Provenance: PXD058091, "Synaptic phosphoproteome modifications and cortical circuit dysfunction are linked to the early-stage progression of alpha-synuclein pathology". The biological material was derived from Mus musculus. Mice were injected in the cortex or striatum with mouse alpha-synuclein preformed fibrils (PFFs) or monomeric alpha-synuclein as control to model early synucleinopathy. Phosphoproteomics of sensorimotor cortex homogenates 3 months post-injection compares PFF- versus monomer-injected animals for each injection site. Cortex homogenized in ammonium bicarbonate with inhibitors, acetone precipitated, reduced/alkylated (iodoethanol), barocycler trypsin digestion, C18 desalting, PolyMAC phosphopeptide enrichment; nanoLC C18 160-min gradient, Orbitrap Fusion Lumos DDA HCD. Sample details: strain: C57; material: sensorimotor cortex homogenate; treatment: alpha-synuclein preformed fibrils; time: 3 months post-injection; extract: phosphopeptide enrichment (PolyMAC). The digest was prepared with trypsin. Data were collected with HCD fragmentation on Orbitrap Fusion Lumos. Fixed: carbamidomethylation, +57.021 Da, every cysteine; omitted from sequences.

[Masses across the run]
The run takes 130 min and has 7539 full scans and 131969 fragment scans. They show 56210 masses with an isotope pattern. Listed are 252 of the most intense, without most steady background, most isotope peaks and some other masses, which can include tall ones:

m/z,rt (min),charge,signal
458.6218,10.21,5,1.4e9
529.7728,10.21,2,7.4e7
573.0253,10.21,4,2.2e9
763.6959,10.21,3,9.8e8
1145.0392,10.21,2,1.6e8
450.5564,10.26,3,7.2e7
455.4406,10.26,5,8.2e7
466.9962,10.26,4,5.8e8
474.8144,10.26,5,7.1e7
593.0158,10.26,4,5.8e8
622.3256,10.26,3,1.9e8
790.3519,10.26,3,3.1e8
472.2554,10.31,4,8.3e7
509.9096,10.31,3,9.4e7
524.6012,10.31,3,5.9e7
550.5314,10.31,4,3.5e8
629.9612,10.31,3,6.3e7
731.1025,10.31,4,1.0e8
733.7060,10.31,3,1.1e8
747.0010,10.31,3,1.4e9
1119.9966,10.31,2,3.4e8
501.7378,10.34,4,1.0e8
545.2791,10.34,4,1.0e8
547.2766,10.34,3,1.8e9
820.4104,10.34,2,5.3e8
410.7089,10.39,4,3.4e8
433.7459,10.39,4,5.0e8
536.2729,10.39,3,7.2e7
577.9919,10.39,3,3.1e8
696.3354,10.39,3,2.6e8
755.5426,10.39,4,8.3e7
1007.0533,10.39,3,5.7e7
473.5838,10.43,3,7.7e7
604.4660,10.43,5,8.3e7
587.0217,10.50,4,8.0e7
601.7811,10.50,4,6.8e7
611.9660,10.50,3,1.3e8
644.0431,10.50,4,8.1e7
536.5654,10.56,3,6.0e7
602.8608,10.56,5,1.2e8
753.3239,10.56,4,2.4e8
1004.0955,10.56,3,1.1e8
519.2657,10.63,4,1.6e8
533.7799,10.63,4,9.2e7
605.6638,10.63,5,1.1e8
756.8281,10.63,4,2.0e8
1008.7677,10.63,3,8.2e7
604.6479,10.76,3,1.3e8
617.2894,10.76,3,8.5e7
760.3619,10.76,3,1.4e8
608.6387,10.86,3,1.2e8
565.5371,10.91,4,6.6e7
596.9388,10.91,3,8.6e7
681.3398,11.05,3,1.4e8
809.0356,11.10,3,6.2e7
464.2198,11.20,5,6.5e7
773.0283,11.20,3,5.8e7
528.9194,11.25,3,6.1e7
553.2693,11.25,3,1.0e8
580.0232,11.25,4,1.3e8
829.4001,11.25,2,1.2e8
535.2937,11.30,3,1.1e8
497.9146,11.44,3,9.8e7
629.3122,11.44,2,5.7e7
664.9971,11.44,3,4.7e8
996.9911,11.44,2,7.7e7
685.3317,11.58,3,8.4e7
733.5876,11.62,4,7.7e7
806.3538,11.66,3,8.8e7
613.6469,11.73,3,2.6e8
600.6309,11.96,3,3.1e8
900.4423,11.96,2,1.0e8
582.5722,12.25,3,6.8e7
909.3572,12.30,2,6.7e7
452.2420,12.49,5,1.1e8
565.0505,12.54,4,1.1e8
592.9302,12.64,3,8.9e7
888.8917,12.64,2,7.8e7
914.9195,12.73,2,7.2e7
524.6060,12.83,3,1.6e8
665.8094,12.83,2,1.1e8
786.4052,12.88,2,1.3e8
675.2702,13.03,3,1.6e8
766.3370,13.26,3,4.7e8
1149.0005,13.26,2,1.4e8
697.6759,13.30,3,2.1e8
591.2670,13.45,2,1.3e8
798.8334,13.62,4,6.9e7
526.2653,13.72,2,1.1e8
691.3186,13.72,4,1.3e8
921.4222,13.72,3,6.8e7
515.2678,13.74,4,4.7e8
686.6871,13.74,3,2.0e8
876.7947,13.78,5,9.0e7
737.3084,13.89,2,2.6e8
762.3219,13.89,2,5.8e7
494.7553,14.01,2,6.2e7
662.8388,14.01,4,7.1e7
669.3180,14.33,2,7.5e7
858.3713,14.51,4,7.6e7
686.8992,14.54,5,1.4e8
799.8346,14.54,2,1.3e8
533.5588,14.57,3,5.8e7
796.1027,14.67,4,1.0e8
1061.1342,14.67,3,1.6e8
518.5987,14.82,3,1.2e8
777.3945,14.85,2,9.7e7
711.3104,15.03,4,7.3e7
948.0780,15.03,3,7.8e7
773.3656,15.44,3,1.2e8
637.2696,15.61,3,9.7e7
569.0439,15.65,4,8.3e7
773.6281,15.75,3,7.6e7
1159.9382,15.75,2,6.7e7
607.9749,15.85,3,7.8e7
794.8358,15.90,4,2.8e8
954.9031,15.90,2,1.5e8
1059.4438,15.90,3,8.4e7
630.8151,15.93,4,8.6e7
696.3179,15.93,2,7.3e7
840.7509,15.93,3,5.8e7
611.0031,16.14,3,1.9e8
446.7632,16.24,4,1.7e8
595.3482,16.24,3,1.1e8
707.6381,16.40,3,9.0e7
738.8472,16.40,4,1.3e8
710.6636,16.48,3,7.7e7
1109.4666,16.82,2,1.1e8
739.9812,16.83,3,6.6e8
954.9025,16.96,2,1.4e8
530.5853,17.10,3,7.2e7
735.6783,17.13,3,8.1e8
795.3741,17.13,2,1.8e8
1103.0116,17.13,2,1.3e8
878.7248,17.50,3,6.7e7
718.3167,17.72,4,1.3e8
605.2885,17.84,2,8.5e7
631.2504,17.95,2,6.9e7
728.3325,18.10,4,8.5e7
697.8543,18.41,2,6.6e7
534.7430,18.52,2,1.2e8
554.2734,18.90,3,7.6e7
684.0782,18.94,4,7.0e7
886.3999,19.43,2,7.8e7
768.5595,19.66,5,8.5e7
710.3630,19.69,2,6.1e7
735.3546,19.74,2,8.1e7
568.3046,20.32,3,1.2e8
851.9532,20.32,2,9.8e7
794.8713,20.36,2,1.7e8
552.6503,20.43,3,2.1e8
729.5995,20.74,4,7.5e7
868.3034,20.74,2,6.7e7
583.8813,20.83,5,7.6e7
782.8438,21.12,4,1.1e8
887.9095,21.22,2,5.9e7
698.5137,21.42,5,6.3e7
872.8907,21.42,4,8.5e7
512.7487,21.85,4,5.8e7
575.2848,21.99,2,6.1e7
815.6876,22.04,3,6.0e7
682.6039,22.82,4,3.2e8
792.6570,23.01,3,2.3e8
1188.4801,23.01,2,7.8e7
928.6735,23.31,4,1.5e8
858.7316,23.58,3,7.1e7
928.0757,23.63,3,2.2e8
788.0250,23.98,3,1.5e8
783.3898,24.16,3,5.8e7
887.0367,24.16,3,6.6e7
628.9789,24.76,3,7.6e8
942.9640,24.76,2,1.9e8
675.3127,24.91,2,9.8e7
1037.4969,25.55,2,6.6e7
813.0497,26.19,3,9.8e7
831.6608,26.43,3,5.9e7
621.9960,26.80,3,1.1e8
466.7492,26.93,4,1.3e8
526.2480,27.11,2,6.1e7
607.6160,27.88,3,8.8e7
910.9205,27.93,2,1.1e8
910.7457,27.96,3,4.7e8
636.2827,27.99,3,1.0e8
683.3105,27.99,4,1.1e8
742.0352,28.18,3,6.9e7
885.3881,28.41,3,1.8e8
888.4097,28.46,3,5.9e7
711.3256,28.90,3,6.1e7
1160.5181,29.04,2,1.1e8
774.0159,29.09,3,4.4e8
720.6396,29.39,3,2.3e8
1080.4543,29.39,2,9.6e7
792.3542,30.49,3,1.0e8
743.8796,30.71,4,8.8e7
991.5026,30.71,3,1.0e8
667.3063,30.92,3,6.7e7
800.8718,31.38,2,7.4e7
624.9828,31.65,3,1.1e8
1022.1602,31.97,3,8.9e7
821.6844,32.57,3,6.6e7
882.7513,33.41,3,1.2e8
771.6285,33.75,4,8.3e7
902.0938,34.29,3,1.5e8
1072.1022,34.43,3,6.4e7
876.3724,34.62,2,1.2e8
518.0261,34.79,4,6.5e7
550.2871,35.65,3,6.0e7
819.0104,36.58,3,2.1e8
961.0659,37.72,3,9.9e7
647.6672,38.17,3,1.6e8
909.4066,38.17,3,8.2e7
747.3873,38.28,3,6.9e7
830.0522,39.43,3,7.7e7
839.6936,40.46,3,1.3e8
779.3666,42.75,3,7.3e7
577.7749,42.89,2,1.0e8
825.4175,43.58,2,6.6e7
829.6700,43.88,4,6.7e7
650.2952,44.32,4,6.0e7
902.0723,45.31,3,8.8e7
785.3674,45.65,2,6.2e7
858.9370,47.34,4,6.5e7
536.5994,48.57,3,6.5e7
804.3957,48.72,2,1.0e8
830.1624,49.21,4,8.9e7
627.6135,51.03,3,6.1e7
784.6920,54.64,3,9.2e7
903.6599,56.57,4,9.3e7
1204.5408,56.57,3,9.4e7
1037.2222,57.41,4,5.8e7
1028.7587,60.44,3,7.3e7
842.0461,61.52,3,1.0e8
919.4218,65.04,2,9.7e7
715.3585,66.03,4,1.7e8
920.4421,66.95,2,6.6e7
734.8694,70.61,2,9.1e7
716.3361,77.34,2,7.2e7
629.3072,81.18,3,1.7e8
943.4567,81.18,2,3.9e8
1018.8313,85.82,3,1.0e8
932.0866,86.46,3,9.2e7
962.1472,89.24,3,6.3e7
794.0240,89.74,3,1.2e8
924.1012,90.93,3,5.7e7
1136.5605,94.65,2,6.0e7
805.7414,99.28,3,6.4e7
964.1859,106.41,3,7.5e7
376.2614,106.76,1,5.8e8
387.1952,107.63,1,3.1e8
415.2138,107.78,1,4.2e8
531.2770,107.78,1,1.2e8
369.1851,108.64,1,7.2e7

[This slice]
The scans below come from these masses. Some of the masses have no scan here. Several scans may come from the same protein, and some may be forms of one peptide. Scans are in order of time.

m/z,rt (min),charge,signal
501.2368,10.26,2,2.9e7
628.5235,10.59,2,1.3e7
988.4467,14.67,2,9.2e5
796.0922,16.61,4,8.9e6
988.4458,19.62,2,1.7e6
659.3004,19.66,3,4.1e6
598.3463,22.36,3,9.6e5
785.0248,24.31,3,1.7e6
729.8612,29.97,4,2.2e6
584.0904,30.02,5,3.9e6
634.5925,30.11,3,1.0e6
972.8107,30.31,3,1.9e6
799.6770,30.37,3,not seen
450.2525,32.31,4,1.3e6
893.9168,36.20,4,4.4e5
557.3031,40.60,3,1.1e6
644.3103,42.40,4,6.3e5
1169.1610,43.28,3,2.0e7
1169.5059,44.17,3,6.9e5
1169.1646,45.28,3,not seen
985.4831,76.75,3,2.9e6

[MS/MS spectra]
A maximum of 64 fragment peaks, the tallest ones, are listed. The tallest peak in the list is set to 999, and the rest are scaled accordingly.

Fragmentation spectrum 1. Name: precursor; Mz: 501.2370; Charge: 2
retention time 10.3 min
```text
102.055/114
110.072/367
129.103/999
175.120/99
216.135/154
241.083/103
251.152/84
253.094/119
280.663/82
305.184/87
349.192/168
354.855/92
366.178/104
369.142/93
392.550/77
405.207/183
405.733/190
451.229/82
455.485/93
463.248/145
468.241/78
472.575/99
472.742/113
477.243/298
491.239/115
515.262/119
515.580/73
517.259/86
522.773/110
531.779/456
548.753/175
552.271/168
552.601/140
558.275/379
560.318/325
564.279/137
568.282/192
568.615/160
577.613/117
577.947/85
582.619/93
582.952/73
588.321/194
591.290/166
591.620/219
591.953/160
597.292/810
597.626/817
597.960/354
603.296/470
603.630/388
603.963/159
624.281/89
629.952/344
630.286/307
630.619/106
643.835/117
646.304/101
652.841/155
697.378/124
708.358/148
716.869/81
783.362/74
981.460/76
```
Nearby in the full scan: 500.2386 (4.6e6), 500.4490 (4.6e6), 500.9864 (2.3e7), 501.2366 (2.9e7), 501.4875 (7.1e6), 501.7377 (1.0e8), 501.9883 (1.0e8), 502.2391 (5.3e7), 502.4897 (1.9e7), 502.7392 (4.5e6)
Fragment annotation: -
Possible sequences: unidentified

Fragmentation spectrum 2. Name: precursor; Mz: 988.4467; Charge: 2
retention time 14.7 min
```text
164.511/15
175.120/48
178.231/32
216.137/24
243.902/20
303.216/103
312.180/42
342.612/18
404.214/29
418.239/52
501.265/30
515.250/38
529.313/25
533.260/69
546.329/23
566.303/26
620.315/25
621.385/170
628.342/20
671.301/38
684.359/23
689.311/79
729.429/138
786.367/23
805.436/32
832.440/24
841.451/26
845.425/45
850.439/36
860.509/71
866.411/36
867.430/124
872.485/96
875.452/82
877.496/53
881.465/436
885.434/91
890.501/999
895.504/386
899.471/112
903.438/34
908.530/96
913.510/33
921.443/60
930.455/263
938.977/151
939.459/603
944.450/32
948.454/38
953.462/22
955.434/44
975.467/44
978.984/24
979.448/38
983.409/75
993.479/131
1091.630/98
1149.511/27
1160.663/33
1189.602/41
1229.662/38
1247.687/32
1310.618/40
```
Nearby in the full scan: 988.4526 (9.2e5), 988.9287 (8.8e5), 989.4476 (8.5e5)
Fragment annotation:
* 303.216 = y2
* 418.239 = y3
* 729.429 = y6
* 993.479 = y8
* 1189.602 = y10
* 404.214 = b4
* 533.260 = b5
* 983.409 = b9
* 895.504 = y8-98
* 975.467 = y8-18
* 1091.630 = y10-98
* 845.425 = y15-98^2
* 515.250 = b5-18
* 689.311 = b7-98
* 786.367 = b8-98
* 885.434 = b9-98
* 866.411 = b16-98^2
* 939.459 = precursor-98^2
* 979.448 = precursor-18^2
Possible sequences:
1) TSSKESS(+79.97)PVPS(+79.97)PTLDRK (prob. 65%)
2) TSSKES(+79.97)SPVPS(+79.97)PTLDRK (prob. 30%)
Localization is not certain.

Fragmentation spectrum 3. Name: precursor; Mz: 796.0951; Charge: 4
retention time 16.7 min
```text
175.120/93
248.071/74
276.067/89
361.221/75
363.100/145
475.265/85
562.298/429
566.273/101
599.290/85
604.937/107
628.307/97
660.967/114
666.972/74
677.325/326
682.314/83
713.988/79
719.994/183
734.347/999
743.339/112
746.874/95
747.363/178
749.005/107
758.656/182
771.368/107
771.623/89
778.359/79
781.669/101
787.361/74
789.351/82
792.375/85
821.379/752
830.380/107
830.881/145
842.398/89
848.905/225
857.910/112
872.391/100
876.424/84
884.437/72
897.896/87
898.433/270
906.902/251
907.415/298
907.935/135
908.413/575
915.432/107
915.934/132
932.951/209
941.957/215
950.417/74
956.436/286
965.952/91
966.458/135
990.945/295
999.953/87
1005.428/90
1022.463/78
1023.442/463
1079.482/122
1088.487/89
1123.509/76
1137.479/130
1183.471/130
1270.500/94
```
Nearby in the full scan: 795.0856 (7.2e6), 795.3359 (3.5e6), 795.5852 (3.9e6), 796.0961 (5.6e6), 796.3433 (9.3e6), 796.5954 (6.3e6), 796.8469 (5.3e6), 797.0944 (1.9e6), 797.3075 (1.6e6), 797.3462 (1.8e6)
Fragment annotation:
* 175.120 = y1
* 361.221 = y3
* 475.265 = y4
* 562.298 = y5
* 677.325 = y6
* 734.347 = y7
* 821.379 = y8
* 908.413 = y9
* 1023.442 = y10
* 1183.471 = y11
* 1270.500 = y12
* 778.359 = b7
* 906.902 = b15^2
* 604.937 = b15^3
* 956.436 = b16^2
* 999.953 = b17^2
* 666.972 = b17^3
* 1137.479 = b19^2
* 758.656 = b19^3
* 1005.428 = y10-18
* 857.910 = b15-98^2
* 897.896 = b15-18^2
* 990.945 = b17-18^2
* 1088.487 = b19-98^2
* 248.071 = int SC
* 276.067 = int CD
* 363.100 = int SCD
Possible sequences:
1) (+42.01)-ASSPHQQLLHHHS(+79.97)TEVSCDSSGDSNSVR (prob. 45%)
2) (+42.01)-ASS(+79.97)PHQQLLHHHSTEVSCDSSGDSNSVR (prob. 30%)
3) (+42.01)-AS(+79.97)SPHQQLLHHHSTEVSCDSSGDSNSVR (prob. 10%)
4) (+42.01)-ASSPHQQLLHHHST(+79.97)EVSCDSSGDSNSVR (prob. 5%)
Localization is not certain.

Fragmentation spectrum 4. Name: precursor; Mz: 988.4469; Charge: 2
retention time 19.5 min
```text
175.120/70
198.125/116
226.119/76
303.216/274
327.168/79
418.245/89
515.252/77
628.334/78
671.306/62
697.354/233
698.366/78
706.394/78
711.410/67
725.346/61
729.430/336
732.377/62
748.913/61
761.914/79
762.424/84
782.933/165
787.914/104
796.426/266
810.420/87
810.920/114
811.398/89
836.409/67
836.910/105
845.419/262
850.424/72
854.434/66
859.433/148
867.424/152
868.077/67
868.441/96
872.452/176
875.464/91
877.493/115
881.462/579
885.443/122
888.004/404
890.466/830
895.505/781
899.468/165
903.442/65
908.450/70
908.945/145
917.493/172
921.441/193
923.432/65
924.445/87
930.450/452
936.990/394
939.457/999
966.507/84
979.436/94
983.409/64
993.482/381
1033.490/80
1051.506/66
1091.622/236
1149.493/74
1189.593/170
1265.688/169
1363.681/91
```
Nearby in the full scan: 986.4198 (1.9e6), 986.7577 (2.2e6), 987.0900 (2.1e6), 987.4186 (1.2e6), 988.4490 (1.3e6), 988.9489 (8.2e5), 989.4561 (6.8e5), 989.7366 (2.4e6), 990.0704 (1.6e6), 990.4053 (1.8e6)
Fragment annotation:
* 303.216 = y2
* 418.245 = y3
* 729.430 = y6
* 993.482 = y8
* 1189.593 = y10
* 1363.681 = y12
* 810.920 = y14^2
* 983.409 = b9
* 711.410 = y6-18
* 895.505 = y8-98
* 1091.622 = y10-98
* 1265.688 = y12-98
* 761.914 = y14-98^2
* 845.419 = y15-98^2
* 515.252 = b5-98
* 885.443 = b9-98
* 1149.493 = b11-98
* 939.457 = precursor-98^2
* 979.436 = precursor-18^2
Possible sequences:
1) TSS(+79.97)KESSPVPS(+79.97)PTLDRK (prob. 75%)
2) T(+79.97)SSKESSPVPS(+79.97)PTLDRK (prob. 15%)
3) TS(+79.97)SKESSPVPS(+79.97)PTLDRK (prob. 5%)
Localization is not certain.

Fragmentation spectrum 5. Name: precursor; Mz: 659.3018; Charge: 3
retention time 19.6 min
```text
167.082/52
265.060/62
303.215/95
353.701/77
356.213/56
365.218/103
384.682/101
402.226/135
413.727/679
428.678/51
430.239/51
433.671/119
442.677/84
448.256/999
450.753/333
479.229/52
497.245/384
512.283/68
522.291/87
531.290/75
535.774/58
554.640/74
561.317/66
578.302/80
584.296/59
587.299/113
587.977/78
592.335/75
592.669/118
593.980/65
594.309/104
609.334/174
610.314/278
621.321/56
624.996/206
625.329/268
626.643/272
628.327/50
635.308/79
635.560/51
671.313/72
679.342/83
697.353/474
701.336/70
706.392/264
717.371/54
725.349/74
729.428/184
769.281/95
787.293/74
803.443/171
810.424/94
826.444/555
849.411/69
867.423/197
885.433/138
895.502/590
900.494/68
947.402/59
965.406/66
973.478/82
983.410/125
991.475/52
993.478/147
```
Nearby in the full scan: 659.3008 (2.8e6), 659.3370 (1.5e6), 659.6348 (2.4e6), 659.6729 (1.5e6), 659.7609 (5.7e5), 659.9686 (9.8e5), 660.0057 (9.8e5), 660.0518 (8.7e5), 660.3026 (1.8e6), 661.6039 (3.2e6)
Fragment annotation:
* 303.215 = y2
* 729.428 = y6
* 365.218 = y6^2
* 993.478 = y8
* 497.245 = y8^2
* 787.293 = b7
* 442.677 = b8^2
* 983.410 = b9
* 356.213 = y6-18^2
* 895.502 = y8-98
* 448.256 = y8-98^2
* 769.281 = b7-18
* 433.671 = b8-18^2
* 885.433 = b9-98
* 965.406 = b9-18
* 626.643 = precursor-98^3
Possible sequences:
1) T(+79.97)SSKESSPVPS(+79.97)PTLDRK (prob. 30%)
2) TSSKESS(+79.97)PVPS(+79.97)PTLDRK (prob. 20%)
3) TS(+79.97)SKESSPVPS(+79.97)PTLDRK (prob. 15%)
4) TSS(+79.97)KESSPVPS(+79.97)PTLDRK (prob. 15%)
Localization is not certain.

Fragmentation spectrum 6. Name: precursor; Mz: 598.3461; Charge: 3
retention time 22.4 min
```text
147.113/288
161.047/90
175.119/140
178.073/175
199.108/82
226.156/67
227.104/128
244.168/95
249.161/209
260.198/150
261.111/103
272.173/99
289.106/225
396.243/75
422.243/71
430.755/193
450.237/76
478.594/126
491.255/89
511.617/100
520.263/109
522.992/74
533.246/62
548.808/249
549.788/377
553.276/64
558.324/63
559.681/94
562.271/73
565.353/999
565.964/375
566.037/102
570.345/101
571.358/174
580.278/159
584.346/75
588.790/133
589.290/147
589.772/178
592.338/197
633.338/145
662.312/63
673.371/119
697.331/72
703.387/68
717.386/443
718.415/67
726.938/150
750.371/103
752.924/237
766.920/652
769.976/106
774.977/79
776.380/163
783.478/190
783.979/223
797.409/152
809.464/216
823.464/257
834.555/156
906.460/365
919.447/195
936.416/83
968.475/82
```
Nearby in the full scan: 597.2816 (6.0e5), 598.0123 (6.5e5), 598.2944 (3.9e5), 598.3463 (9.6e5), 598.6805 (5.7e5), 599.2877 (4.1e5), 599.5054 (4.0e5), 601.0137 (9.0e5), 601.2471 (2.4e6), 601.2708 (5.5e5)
Fragment annotation:
* 147.113 = y1
* 260.198 = y2
* 834.555 = y8
* 396.243 = b6^2
* 633.338 = b10^2
* 717.386 = b12^2
* 766.920 = b13^2
* 823.464 = b14^2
* 809.464 = y14-18^2
* 430.755 = b7-98^2
* 584.346 = b10-98^2
* 565.353 = precursor-98^3
* 592.338 = precursor-17^3
Possible sequences:
1) RPQRPRS(+79.97)PPLPAVIK as its M+1 isotope (prob. 50%)

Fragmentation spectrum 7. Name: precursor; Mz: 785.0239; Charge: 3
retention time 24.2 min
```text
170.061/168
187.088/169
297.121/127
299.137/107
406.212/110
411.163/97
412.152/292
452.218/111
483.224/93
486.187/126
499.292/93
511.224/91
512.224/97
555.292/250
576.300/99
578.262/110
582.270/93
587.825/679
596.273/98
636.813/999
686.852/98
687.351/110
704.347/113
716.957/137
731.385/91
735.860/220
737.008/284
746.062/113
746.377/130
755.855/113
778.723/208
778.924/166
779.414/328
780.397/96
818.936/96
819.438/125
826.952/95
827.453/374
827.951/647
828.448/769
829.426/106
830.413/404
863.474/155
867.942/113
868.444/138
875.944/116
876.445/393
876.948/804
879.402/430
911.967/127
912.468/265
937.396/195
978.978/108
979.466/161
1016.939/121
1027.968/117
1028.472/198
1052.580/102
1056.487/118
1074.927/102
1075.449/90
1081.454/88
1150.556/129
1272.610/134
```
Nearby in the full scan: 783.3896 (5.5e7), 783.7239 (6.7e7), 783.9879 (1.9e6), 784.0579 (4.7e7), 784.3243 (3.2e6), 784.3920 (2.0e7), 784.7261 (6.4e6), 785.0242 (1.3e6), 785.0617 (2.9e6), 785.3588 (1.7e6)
Fragment annotation:
* 555.292 = y5
* 1272.610 = y11
* 636.813 = y11^2
* 879.402 = y16^2
* 1027.968 = y19^2
* 1056.487 = y20^2
* 737.008 = y21^3
* 299.137 = b4
* 596.273 = b7
* 1081.454 = b12
* 587.825 = y11-98^2
* 830.413 = y16-98^2
* 978.978 = y19-98^2
* 578.262 = b7-18
* 1016.939 = b21-17^2
* 452.218 = int PGPAE
* 486.187 = int PGSED
* 1028.472 = y19^2+i
Possible sequences:
1) SGPGPAEPGSEDPPLSRS(+79.97)PGPER (prob. 70%)
2) SGPGPAEPGSEDPPLS(+79.97)RSPGPER (prob. 20%)
Localization is not certain.

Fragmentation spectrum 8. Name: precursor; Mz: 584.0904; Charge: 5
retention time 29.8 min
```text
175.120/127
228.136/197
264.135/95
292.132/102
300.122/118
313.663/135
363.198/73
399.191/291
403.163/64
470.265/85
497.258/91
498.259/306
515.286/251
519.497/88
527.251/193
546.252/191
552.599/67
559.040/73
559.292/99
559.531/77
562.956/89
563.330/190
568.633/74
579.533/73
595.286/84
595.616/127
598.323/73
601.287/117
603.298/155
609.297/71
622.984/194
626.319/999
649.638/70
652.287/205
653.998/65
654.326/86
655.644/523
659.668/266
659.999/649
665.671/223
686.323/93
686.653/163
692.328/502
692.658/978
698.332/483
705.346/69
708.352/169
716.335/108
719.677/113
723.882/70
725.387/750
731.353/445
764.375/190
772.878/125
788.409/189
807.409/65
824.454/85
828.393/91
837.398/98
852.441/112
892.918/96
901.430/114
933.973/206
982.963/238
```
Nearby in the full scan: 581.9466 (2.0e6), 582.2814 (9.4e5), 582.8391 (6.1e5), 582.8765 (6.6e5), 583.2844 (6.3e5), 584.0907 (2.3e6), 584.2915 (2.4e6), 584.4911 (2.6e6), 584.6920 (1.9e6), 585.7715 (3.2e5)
Fragment annotation:
* 175.120 = y1
* 563.330 = y4
* 546.252 = y8^2
* 652.287 = y10^2
* 716.335 = y11^2
* 772.878 = y12^2
* 837.398 = y13^2
* 901.430 = y14^2
* 601.287 = y14^3
* 982.963 = y15^2
* 655.644 = y15^3
* 698.332 = y16^3
* 731.353 = y17^3
* 764.375 = y18^3
* 399.191 = b4
* 498.259 = b5
* 626.319 = b6
* 725.387 = b7
* 824.454 = b8
* 497.258 = y8-98^2
* 603.298 = y10-98^2
* 723.882 = y12-98^2
* 788.409 = y13-98^2
* 828.393 = y13-18^2
* 852.441 = y14-98^2
* 892.918 = y14-17^2
* 933.973 = y15-98^2
* 609.297 = b6-17
* 470.265 = a5
* 598.323 = a6
* 228.136 = int VQ
* 264.135 = int QY-28
* 292.132 = int QY
* 300.122 = int PSD
* 527.251 = int PSDVQ
Possible sequences:
1) VPSDVQVVQYQELKPDHSHS(+79.97)PYKR (prob. 85%)
2) VPSDVQVVQYQELKPDHS(+79.97)HSPYKR (prob. 15%)
Localization is not certain.

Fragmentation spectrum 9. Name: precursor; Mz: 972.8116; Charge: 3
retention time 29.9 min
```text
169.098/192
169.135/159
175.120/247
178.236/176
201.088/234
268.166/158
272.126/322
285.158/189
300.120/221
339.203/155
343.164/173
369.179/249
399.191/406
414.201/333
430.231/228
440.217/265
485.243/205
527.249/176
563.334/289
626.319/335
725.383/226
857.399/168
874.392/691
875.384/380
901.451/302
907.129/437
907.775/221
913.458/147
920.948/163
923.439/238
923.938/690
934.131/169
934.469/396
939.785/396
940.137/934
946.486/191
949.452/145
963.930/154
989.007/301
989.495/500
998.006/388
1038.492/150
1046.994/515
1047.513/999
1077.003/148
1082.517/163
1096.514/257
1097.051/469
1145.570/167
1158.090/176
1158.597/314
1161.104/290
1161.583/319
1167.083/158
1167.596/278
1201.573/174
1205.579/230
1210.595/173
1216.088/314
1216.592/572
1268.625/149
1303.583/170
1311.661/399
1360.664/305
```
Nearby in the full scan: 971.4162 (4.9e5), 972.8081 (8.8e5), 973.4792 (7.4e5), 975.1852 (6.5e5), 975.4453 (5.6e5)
The same neutral mass as scan 8, at another charge and at about the same time. Shared peaks include scan 8's b4, b6, b7, y1 and y4.
Fragment annotation:
* 175.120 = y1
* 563.334 = y4
* 1303.583 = y10
* 1046.994 = y16^2
* 1096.514 = y17^2
* 1360.664 = y22^2
* 939.785 = y23^3
* 399.191 = b4
* 626.319 = b6
* 725.383 = b7
* 913.458 = b16^2
* 1205.579 = y10-98
* 998.006 = y16-98^2
* 1038.492 = y16-17^2
* 1047.513 = y17-98^2
* 1097.051 = y18-98^2
* 1161.104 = y19-98^2
* 1201.573 = y19-17^2
* 1311.661 = y22-98^2
* 169.135 = a2
* 940.137 = precursor-98^3
* 300.120 = int PSD
* 343.164 = int DVQ
* 527.249 = int PSDVQ
Possible sequences:
1) VPSDVQVVQYQELKPDHSHS(+79.97)PYKR (prob. 70%)
2) VPSDVQVVQYQELKPDHS(+79.97)HSPYKR (prob. 15%)
Localization is not certain.

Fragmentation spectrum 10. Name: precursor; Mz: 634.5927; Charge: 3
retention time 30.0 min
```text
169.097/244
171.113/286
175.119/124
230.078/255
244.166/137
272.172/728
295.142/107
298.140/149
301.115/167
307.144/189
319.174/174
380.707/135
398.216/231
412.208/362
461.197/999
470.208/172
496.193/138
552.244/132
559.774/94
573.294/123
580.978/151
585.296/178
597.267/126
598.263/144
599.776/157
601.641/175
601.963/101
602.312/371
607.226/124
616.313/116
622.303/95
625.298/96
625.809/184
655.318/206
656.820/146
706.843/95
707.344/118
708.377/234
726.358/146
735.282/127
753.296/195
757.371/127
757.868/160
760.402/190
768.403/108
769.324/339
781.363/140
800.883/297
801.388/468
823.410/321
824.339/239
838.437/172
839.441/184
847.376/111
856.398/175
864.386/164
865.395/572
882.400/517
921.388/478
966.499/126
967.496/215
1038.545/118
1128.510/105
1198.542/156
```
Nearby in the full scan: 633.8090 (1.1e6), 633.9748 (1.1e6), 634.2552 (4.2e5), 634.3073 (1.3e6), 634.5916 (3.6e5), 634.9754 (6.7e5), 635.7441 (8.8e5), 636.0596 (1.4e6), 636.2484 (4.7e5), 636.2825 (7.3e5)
Fragment annotation:
* 175.119 = y1
* 272.172 = y2
* 496.193 = y4
* 753.296 = y6
* 824.339 = y7
* 921.388 = y8
* 461.197 = y8^2
* 301.115 = b3
* 398.216 = y4-98
* 607.226 = y5-17
* 655.318 = y6-98
* 735.282 = y6-18
* 726.358 = y7-98
* 823.410 = y8-98
* 412.208 = y8-98^2
* 597.267 = b6-98
* 882.400 = b9-98
* 169.097 = int PA
* 171.113 = int GL
* 298.140 = int PAE
Possible sequences:
1) GDQVS(+79.97)QN(+0.98)GLPAEQGS(+79.97)PR as its M+1 isotope (prob. 90%)

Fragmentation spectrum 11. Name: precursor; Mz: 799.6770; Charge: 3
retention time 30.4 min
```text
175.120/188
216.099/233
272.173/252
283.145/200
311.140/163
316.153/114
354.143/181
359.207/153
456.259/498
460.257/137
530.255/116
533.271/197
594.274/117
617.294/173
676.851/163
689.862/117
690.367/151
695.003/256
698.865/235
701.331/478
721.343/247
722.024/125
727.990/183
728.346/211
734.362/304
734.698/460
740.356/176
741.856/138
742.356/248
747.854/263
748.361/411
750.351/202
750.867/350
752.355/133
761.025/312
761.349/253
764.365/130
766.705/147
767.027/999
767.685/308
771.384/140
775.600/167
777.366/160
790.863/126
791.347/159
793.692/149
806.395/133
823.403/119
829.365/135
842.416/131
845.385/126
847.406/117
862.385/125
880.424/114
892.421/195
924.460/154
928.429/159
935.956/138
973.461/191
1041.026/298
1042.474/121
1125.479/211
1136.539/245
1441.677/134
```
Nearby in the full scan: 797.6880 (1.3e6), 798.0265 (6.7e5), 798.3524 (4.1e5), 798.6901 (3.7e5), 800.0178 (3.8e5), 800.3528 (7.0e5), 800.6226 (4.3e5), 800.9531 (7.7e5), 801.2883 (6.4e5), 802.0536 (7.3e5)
Fragment annotation:
* 175.120 = y1
* 272.173 = y2
* 359.207 = y3
* 456.259 = y4
* 829.365 = b9
* 928.429 = b10
* 1042.474 = b11
* 767.027 = precursor-98^3
Possible sequences:
1) VGECSGPAAVNNSSDTES(+79.97)VPSPR (prob. 45%)
2) VGECSGPAAVNNSSDT(+79.97)ESVPSPR (prob. 15%)
3) VGECSGPAAVNNSS(+79.97)DTESVPSPR (prob. 15%)
4) VGECSGPAAVNNS(+79.97)SDTESVPSPR (prob. 10%)
Localization is not certain.

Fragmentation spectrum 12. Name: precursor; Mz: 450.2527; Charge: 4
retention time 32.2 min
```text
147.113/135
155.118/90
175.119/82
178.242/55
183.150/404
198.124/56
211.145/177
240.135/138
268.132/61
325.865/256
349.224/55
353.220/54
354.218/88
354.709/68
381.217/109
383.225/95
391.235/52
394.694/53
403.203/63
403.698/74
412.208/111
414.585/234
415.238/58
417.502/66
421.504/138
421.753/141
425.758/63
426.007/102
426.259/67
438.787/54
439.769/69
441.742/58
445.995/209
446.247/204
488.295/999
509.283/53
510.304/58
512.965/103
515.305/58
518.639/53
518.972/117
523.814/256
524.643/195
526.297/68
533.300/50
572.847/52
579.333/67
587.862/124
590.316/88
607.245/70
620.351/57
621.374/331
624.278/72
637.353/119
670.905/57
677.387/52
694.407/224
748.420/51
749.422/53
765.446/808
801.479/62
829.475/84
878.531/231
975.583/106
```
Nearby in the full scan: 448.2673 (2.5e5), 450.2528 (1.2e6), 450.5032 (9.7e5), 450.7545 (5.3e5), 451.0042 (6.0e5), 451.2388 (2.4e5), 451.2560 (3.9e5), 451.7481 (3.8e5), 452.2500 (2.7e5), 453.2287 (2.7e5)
Fragment annotation:
* 147.113 = y1
* 391.235 = y3
* 694.407 = y5
* 765.446 = y6
* 383.225 = y6^2
* 878.531 = y7
* 439.769 = y7^2
* 975.583 = y8
* 488.295 = y8^2
* 325.865 = y8^3
* 523.814 = y9^2
* 587.862 = y10^2
* 624.278 = b5
* 412.208 = b7^2
* 677.387 = y5-17
* 748.420 = y6-17
* 515.305 = y9-17^2
* 198.124 = b2-98
* 526.297 = b5-98
* 607.245 = b5-17
* 403.203 = b7-18^2
* 403.698 = b7-17^2
* 425.758 = precursor-98^4
* 445.995 = precursor-17^4
* 183.150 = int PI-28
* 211.145 = int PI
* 353.220 = int APIA
* 426.007 = precursor-98^4+i
* 426.259 = precursor-98^4+2i
* 446.247 = precursor-17^4+i
Possible sequences:
1) KS(+79.97)SIQKAPIAFRPFK (prob. 65%)
2) KSS(+79.97)IQKAPIAFRPFK (prob. 35%)
Localization is not certain.

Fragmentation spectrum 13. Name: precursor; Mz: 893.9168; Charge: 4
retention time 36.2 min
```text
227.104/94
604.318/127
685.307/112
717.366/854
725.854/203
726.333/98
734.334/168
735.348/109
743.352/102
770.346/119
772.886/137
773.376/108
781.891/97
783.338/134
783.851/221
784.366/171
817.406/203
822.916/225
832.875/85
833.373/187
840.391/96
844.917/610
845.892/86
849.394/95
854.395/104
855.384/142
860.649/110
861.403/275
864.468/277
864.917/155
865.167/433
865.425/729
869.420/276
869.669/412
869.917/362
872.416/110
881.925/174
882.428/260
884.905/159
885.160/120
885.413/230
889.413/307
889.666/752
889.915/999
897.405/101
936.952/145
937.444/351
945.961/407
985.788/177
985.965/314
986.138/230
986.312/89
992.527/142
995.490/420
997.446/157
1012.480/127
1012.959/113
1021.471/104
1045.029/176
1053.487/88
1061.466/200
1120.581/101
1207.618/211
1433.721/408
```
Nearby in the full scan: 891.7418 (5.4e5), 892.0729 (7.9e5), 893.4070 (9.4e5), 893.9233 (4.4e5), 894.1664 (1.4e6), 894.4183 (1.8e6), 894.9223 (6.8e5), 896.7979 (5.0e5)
Fragment annotation:
* 864.468 = y7
* 992.527 = y8
* 1120.581 = y10
* 1207.618 = y11
* 604.318 = y11^2
* 1433.721 = y13
* 717.366 = y13^2
* 781.891 = y14^2
* 817.406 = y15^2
* 881.925 = y16^2
* 945.961 = y17^2
* 995.490 = y18^2
* 1045.029 = y19^2
* 773.376 = y21^3
* 772.886 = y14-18^2
* 936.952 = y17-18^2
* 937.444 = y17-17^2
* 743.352 = b13-98^2
* 783.338 = b13-18^2
* 832.875 = b14-18^2
* 833.373 = b14-17^2
* 897.405 = b15-17^2
* 997.446 = b17-17^2
* 1021.471 = b18-98^2
* 1061.466 = b18-18^2
* 869.420 = precursor-98^4
* 889.413 = precursor-18^4
* 889.666 = precursor-17^4
* 227.104 = int EP
* 869.669 = precursor-98^4+i
* 869.917 = precursor-98^4+2i
* 882.428 = y16^2+i
* 889.915 = precursor-17^4+i
Possible sequences:
1) QDSNRS(+79.97)EKETTQVVQEAEPESGAQPRPGYFK (prob. 35%)
2) QDS(+79.97)NRSEKETTQVVQEAEPESGAQPRPGYFK (prob. 35%)
3) QDSNRSEKET(+79.97)TQVVQEAEPESGAQPRPGYFK (prob. 10%)
4) QDSNRSEKETT(+79.97)QVVQEAEPESGAQPRPGYFK (prob. 10%)
Localization is not certain.

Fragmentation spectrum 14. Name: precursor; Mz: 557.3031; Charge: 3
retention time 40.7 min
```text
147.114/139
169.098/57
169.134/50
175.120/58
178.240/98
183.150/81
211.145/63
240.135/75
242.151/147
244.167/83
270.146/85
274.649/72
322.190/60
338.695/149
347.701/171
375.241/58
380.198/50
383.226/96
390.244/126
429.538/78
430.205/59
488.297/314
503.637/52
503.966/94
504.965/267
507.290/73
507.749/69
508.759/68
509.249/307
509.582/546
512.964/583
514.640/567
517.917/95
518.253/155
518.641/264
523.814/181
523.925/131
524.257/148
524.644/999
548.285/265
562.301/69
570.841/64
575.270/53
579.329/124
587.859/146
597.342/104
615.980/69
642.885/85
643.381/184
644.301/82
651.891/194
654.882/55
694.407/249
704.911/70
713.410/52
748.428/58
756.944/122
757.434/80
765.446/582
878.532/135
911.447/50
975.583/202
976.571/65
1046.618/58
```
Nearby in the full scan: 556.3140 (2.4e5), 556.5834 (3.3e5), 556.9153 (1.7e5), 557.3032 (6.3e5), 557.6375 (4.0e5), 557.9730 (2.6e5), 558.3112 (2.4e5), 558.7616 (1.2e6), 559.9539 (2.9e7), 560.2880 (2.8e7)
Fragment annotation:
* 147.114 = y1
* 694.407 = y5
* 765.446 = y6
* 383.226 = y6^2
* 878.532 = y7
* 975.583 = y8
* 488.297 = y8^2
* 1046.618 = y9
* 523.814 = y9^2
* 587.859 = y10^2
* 651.891 = y11^2
* 643.381 = y11-17^2
* 270.146 = b3-98
* 597.342 = b6-98
* 713.410 = b13-98^2
* 524.644 = precursor-98^3
Possible sequences:
1) S(+79.97)SIQKAPIAFRPFK (prob. 75%)
2) SS(+79.97)IQKAPIAFRPFK (prob. 25%)
Localization is not certain.

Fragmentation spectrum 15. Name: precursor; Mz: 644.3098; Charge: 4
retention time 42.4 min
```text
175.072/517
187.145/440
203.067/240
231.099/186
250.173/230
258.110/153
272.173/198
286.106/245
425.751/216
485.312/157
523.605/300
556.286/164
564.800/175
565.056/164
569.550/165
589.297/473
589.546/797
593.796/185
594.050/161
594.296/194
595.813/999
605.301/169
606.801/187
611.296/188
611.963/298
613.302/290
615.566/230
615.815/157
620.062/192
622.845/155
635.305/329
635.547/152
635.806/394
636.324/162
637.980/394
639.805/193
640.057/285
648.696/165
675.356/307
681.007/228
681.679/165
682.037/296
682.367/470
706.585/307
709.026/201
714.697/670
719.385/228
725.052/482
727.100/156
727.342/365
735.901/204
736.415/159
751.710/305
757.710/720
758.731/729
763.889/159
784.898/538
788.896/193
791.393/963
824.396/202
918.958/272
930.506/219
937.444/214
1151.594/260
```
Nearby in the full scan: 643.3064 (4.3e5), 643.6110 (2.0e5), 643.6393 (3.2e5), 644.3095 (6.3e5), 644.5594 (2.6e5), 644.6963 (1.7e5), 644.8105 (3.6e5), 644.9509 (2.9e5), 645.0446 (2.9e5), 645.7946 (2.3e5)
Fragment annotation:
* 272.173 = y2
* 250.173 = y4^2
* 763.889 = y12^2
* 681.007 = y16^3
* 714.697 = y17^3
* 757.710 = y18^3
* 791.393 = y19^3
* 593.796 = y19^4
* 203.067 = b2
* 286.106 = b3-18
* 175.072 = a2
* 639.805 = precursor-18^4
* 640.057 = precursor-17^4
* 594.050 = y19^4+i
* 594.296 = y19^4+2i
Possible sequences:
1) DSTETEEQKFLS(+79.97)RSLEDVKPR (prob. 40%)
2) DSTETEEQKFLSRS(+79.97)LEDVKPR (prob. 20%)
3) DST(+79.97)ETEEQKFLSRSLEDVKPR (prob. 15%)
4) DSTET(+79.97)EEQKFLSRSLEDVKPR (prob. 10%)
Localization is not certain.

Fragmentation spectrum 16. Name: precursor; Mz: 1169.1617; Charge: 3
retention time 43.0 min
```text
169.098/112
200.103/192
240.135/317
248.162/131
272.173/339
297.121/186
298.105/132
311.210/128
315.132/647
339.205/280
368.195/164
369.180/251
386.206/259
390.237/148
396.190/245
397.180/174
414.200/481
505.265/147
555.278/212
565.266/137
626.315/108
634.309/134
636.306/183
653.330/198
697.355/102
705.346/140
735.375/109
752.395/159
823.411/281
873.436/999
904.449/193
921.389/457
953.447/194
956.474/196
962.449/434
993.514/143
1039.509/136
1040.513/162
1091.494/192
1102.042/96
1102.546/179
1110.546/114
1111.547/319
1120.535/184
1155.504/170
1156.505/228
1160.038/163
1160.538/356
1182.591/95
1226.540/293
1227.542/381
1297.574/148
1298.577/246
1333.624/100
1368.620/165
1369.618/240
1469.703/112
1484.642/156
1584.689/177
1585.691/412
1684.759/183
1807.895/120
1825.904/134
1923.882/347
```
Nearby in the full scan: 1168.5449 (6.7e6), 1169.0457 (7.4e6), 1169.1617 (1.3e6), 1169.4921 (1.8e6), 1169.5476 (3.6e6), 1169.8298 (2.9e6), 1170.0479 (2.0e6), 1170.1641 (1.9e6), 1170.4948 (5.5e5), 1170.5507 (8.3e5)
Fragment annotation: -
Possible sequences: unknown

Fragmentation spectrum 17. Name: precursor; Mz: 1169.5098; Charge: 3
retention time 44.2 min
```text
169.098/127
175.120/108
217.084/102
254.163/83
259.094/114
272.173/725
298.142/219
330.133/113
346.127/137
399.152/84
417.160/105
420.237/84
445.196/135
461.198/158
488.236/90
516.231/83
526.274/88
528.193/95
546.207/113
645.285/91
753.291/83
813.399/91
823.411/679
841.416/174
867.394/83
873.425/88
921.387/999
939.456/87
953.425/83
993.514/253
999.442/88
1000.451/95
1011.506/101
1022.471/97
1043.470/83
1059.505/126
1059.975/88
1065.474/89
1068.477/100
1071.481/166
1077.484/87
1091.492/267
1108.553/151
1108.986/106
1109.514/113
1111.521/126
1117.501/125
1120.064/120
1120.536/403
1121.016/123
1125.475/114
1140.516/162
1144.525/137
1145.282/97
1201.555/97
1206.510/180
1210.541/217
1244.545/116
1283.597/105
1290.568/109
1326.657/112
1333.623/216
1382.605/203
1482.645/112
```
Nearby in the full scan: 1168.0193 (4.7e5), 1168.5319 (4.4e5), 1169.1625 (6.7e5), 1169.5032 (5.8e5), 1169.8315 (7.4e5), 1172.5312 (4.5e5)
Fragment annotation:
* 175.120 = y1
* 272.173 = y2
* 753.291 = y6
* 921.387 = y8
* 461.198 = y8^2
* 1091.492 = y10
* 1206.510 = y11
* 445.196 = b4
* 516.231 = b5
* 254.163 = y2-18
* 526.274 = y5-98
* 823.411 = y8-98
* 993.514 = y10-98
* 1108.553 = y11-98
* 1059.975 = y20-18^2
* 1117.501 = y21-18^2
* 1210.541 = y22-18^2
* 169.098 = b2-18
* 298.142 = b3-18
* 488.236 = a5
* 217.084 = int SE
* 259.094 = int EE
* 330.133 = int EEA
* 346.127 = int SEE
Possible sequences:
1) VSEEAES(+79.97)QQWDTSKGDQVSQN(+0.98)GLPAEQGS(+79.97)PR as its M+1 isotope (prob. 50%)
2) VSEEAESQQWDTSKGDQVS(+79.97)QNGLPAEQGS(+79.97)PR as its M+2 isotope (prob. 35%)

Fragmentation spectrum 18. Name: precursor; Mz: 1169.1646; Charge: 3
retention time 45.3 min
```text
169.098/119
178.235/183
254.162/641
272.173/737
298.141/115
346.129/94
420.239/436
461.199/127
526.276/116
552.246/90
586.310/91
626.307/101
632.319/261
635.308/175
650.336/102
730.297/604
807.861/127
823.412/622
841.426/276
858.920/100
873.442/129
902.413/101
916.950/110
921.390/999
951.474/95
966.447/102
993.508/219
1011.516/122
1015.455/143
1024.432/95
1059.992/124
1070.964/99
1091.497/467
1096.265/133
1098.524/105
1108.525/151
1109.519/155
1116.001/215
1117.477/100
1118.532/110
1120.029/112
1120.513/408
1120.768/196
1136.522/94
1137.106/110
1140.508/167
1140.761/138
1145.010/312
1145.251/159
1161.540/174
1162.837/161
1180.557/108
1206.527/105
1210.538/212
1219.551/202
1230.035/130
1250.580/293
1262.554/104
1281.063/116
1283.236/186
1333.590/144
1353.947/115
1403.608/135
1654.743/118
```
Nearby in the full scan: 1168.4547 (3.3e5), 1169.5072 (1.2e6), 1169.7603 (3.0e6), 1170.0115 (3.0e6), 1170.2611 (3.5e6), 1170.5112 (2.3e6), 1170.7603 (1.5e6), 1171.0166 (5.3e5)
Fragment annotation:
* 272.173 = y2
* 921.390 = y8
* 461.199 = y8^2
* 1091.497 = y10
* 1206.527 = y11
* 1219.551 = y22^2
* 254.162 = y2-18
* 526.276 = y5-98
* 823.412 = y8-98
* 1403.608 = y13-18
* 1059.992 = y20-18^2
* 1210.538 = y22-18^2
* 169.098 = b2-98
* 298.141 = b3-98
Possible sequences:
1) VS(+79.97)EEAESQQWDTSKGDQVSQN(+0.98)GLPAEQGS(+79.97)PR (prob. 80%)

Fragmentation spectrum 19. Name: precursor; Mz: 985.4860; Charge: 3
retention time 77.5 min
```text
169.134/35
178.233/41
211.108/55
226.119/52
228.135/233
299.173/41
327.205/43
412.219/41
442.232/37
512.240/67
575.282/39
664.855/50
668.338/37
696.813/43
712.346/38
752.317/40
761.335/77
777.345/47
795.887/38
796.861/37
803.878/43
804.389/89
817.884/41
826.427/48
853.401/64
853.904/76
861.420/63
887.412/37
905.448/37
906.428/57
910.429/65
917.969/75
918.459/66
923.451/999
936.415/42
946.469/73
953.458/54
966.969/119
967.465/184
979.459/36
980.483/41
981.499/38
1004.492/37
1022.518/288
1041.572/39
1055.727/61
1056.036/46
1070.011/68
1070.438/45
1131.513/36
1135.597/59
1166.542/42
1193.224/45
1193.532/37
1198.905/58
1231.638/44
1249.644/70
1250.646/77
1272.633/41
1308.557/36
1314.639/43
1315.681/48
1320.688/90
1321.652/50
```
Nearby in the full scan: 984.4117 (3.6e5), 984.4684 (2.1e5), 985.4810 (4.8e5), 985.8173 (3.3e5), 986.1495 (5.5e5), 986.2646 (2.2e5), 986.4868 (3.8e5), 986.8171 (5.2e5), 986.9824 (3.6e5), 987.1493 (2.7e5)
Fragment annotation:
* 512.240 = y4
* 923.451 = y8
* 1022.518 = y9
* 1135.597 = y10
* 1249.644 = y11
* 1320.688 = y12
* 1314.639 = y24^2
* 228.135 = b2
* 327.205 = b3
* 442.232 = b4
* 696.813 = b13^2
* 761.335 = b14^2
* 817.884 = b15^2
* 853.401 = b16^2
* 910.429 = b17^2
* 966.969 = b18^2
* 905.448 = y8-18
* 906.428 = y8-17
* 1004.492 = y9-18
* 1231.638 = y11-18
* 211.108 = b2-17
* 981.499 = b10-98
* 712.346 = b14-98^2
* 752.317 = b14-18^2
* 861.420 = b17-98^2
* 917.969 = b18-98^2
* 1056.036 = b20-18^2
* 979.459 = precursor-18^3
* 299.173 = int IAN
* 412.219 = int PSVQ
* 575.282 = int PSVQY
* 853.904 = b16^2+i
* 967.465 = b18^2+i
* 1250.646 = y11+i
Possible sequences:
1) VQVDGSIGRS(+79.97)PTDEIANLVPSVQYSDK (prob. 60%)
2) VQVDGS(+79.97)IGRSPTDEIANLVPSVQYSDK (prob. 20%)
3) VQVDGSIGRSPT(+79.97)DEIANLVPSVQYSDK (prob. 5%)
Localization is not certain.

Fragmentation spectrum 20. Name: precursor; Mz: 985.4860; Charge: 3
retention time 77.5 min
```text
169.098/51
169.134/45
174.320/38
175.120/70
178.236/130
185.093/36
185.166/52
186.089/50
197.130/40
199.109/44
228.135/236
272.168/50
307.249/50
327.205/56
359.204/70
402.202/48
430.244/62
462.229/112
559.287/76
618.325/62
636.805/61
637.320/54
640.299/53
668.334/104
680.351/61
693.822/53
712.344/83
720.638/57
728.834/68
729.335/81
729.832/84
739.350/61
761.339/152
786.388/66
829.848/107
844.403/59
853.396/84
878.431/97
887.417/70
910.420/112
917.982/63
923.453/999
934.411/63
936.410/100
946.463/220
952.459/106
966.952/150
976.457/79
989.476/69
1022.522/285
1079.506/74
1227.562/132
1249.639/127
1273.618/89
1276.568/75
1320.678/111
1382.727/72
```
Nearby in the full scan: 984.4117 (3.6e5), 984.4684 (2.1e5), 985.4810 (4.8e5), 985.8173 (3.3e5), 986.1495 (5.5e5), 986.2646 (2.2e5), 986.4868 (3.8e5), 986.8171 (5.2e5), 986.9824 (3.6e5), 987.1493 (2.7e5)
Fragment annotation:
* 640.299 = y5
* 923.453 = y8
* 462.229 = y8^2
* 1022.522 = y9
* 1249.639 = y11
* 1320.678 = y12
* 952.459 = y26^3
* 228.135 = b2
* 327.205 = b3
* 1079.506 = b10
* 761.339 = b14^2
* 853.396 = b16^2
* 910.420 = b17^2
* 966.952 = b18^2
* 712.344 = b14-98^2
* 844.403 = b16-18^2
* 917.982 = b18-98^2
* 169.134 = int VP-28
* 185.093 = int PS
* 186.089 = int AN
* 197.130 = int VP
* 199.109 = int PT
Possible sequences:
1) VQVDGSIGRS(+79.97)PTDEIANLVPSVQYSDK (prob. 60%)
2) VQVDGS(+79.97)IGRSPTDEIANLVPSVQYSDK (prob. 25%)
Localization is not certain.

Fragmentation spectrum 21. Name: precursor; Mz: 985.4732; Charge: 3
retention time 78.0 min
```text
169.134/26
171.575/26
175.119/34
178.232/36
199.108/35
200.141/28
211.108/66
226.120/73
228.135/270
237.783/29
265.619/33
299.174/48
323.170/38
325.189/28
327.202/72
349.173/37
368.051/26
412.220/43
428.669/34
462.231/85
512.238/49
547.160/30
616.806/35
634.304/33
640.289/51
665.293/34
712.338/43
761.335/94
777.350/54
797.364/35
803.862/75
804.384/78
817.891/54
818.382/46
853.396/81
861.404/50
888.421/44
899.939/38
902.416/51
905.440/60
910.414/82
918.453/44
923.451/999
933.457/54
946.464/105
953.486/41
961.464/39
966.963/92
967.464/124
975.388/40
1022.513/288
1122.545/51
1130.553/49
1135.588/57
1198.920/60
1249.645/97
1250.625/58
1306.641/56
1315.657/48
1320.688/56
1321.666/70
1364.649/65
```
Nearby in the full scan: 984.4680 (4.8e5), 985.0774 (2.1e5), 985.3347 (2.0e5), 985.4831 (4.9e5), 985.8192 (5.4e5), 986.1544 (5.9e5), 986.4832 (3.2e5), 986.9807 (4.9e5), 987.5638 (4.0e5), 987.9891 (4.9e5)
Fragment annotation:
* 349.173 = y3
* 512.238 = y4
* 640.289 = y5
* 923.451 = y8
* 462.231 = y8^2
* 1022.513 = y9
* 1135.588 = y10
* 1249.645 = y11
* 1320.688 = y12
* 228.135 = b2
* 327.202 = b3
* 761.335 = b14^2
* 817.891 = b15^2
* 853.396 = b16^2
* 910.414 = b17^2
* 966.963 = b18^2
* 905.440 = y8-18
* 616.806 = y11-17^2
* 211.108 = b2-17
* 712.338 = b14-98^2
* 200.141 = a2
* 199.108 = int PT
* 299.174 = int IAN
* 412.220 = int PSVQ
* 967.464 = b18^2+i
Possible sequences:
1) VQVDGSIGRS(+79.97)PTDEIANLVPSVQYSDK (prob. 60%)
2) VQVDGS(+79.97)IGRSPTDEIANLVPSVQYSDK (prob. 20%)
3) VQVDGSIGRSPT(+79.97)DEIANLVPSVQYSDK (prob. 5%)
Localization is not certain.

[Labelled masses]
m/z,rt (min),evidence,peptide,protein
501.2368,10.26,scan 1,no label,-
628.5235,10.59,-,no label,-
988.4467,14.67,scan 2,TSSKESS(+79.97)PVPS(+79.97)PTLDRK (site uncertain),Sptbn1
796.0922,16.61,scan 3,(+42.01)-ASSPHQQLLHHHS(+79.97)TEVSCDSSGDSNSVR (site uncertain),Adcy9
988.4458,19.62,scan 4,TSS(+79.97)KESSPVPS(+79.97)PTLDRK (site uncertain),Sptbn1
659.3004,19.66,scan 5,T(+79.97)SSKESSPVPS(+79.97)PTLDRK (site uncertain),Sptbn1
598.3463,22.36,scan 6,RPQRPRS(+79.97)PPLPAVIK as its M+1 isotope (uncertain),"Morc2a, if the peptide is right"
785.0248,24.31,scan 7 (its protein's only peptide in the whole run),SGPGPAEPGSEDPPLSRS(+79.97)PGPER (site uncertain),Egln1 (rests on one peptide)
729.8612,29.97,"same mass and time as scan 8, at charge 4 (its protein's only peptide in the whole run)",VPSDVQVVQYQELKPDHSHS(+79.97)PYKR (site uncertain),Mctp1 (rests on one peptide)
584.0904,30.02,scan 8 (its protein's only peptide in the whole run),VPSDVQVVQYQELKPDHSHS(+79.97)PYKR (site uncertain),Mctp1 (rests on one peptide)
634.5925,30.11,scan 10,GDQVS(+79.97)QN(+0.98)GLPAEQGS(+79.97)PR as its M+1 isotope,Sptbn1
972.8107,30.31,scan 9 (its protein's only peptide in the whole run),VPSDVQVVQYQELKPDHSHS(+79.97)PYKR (site uncertain),Mctp1 (rests on one peptide)
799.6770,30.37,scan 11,VGECSGPAAVNNSSDTES(+79.97)VPSPR (site uncertain),Ncor2
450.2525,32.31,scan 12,KS(+79.97)SIQKAPIAFRPFK (site uncertain),Adcy9
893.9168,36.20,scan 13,QDSNRS(+79.97)EKETTQVVQEAEPESGAQPRPGYFK (site uncertain),Prrc2c
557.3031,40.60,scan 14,S(+79.97)SIQKAPIAFRPFK (site uncertain),Adcy9
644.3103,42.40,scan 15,DSTETEEQKFLS(+79.97)RSLEDVKPR (site uncertain),Prrc2c
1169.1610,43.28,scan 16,no label,-
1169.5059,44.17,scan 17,VSEEAES(+79.97)QQWDTSKGDQVSQN(+0.98)GLPAEQGS(+79.97)PR as its M+1 isotope (modification uncertain),Sptbn1
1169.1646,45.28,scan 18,VS(+79.97)EEAESQQWDTSKGDQVSQN(+0.98)GLPAEQGS(+79.97)PR (uncertain),"Sptbn1, if the peptide is right"
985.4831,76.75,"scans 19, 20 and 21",VQVDGSIGRS(+79.97)PTDEIANLVPSVQYSDK (site uncertain),Adcy9

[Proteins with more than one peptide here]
- Scans 2, 4, 5, 10 and 17: 3 peptides of Spectrin beta chain, non-erythrocytic 1 (Sptbn1, Q62261). These scans cover residues 2109-2139 and 2158-2174 of its 2363 residues. Scan 18 may belong here too.
- Scans 3, 12, 14, 19, 20 and 21: 4 peptides of Adenylate cyclase type 9 (Adcy9, P51830). These scans cover residues 2-29, 372-386 and 1264-1290 of its 1353 residues.
- Scans 13 and 15: 2 peptides of Protein PRRC2C (Prrc2c, Q3TLH4). These scans cover residues 608-638 and 840-860 of its 2846 residues.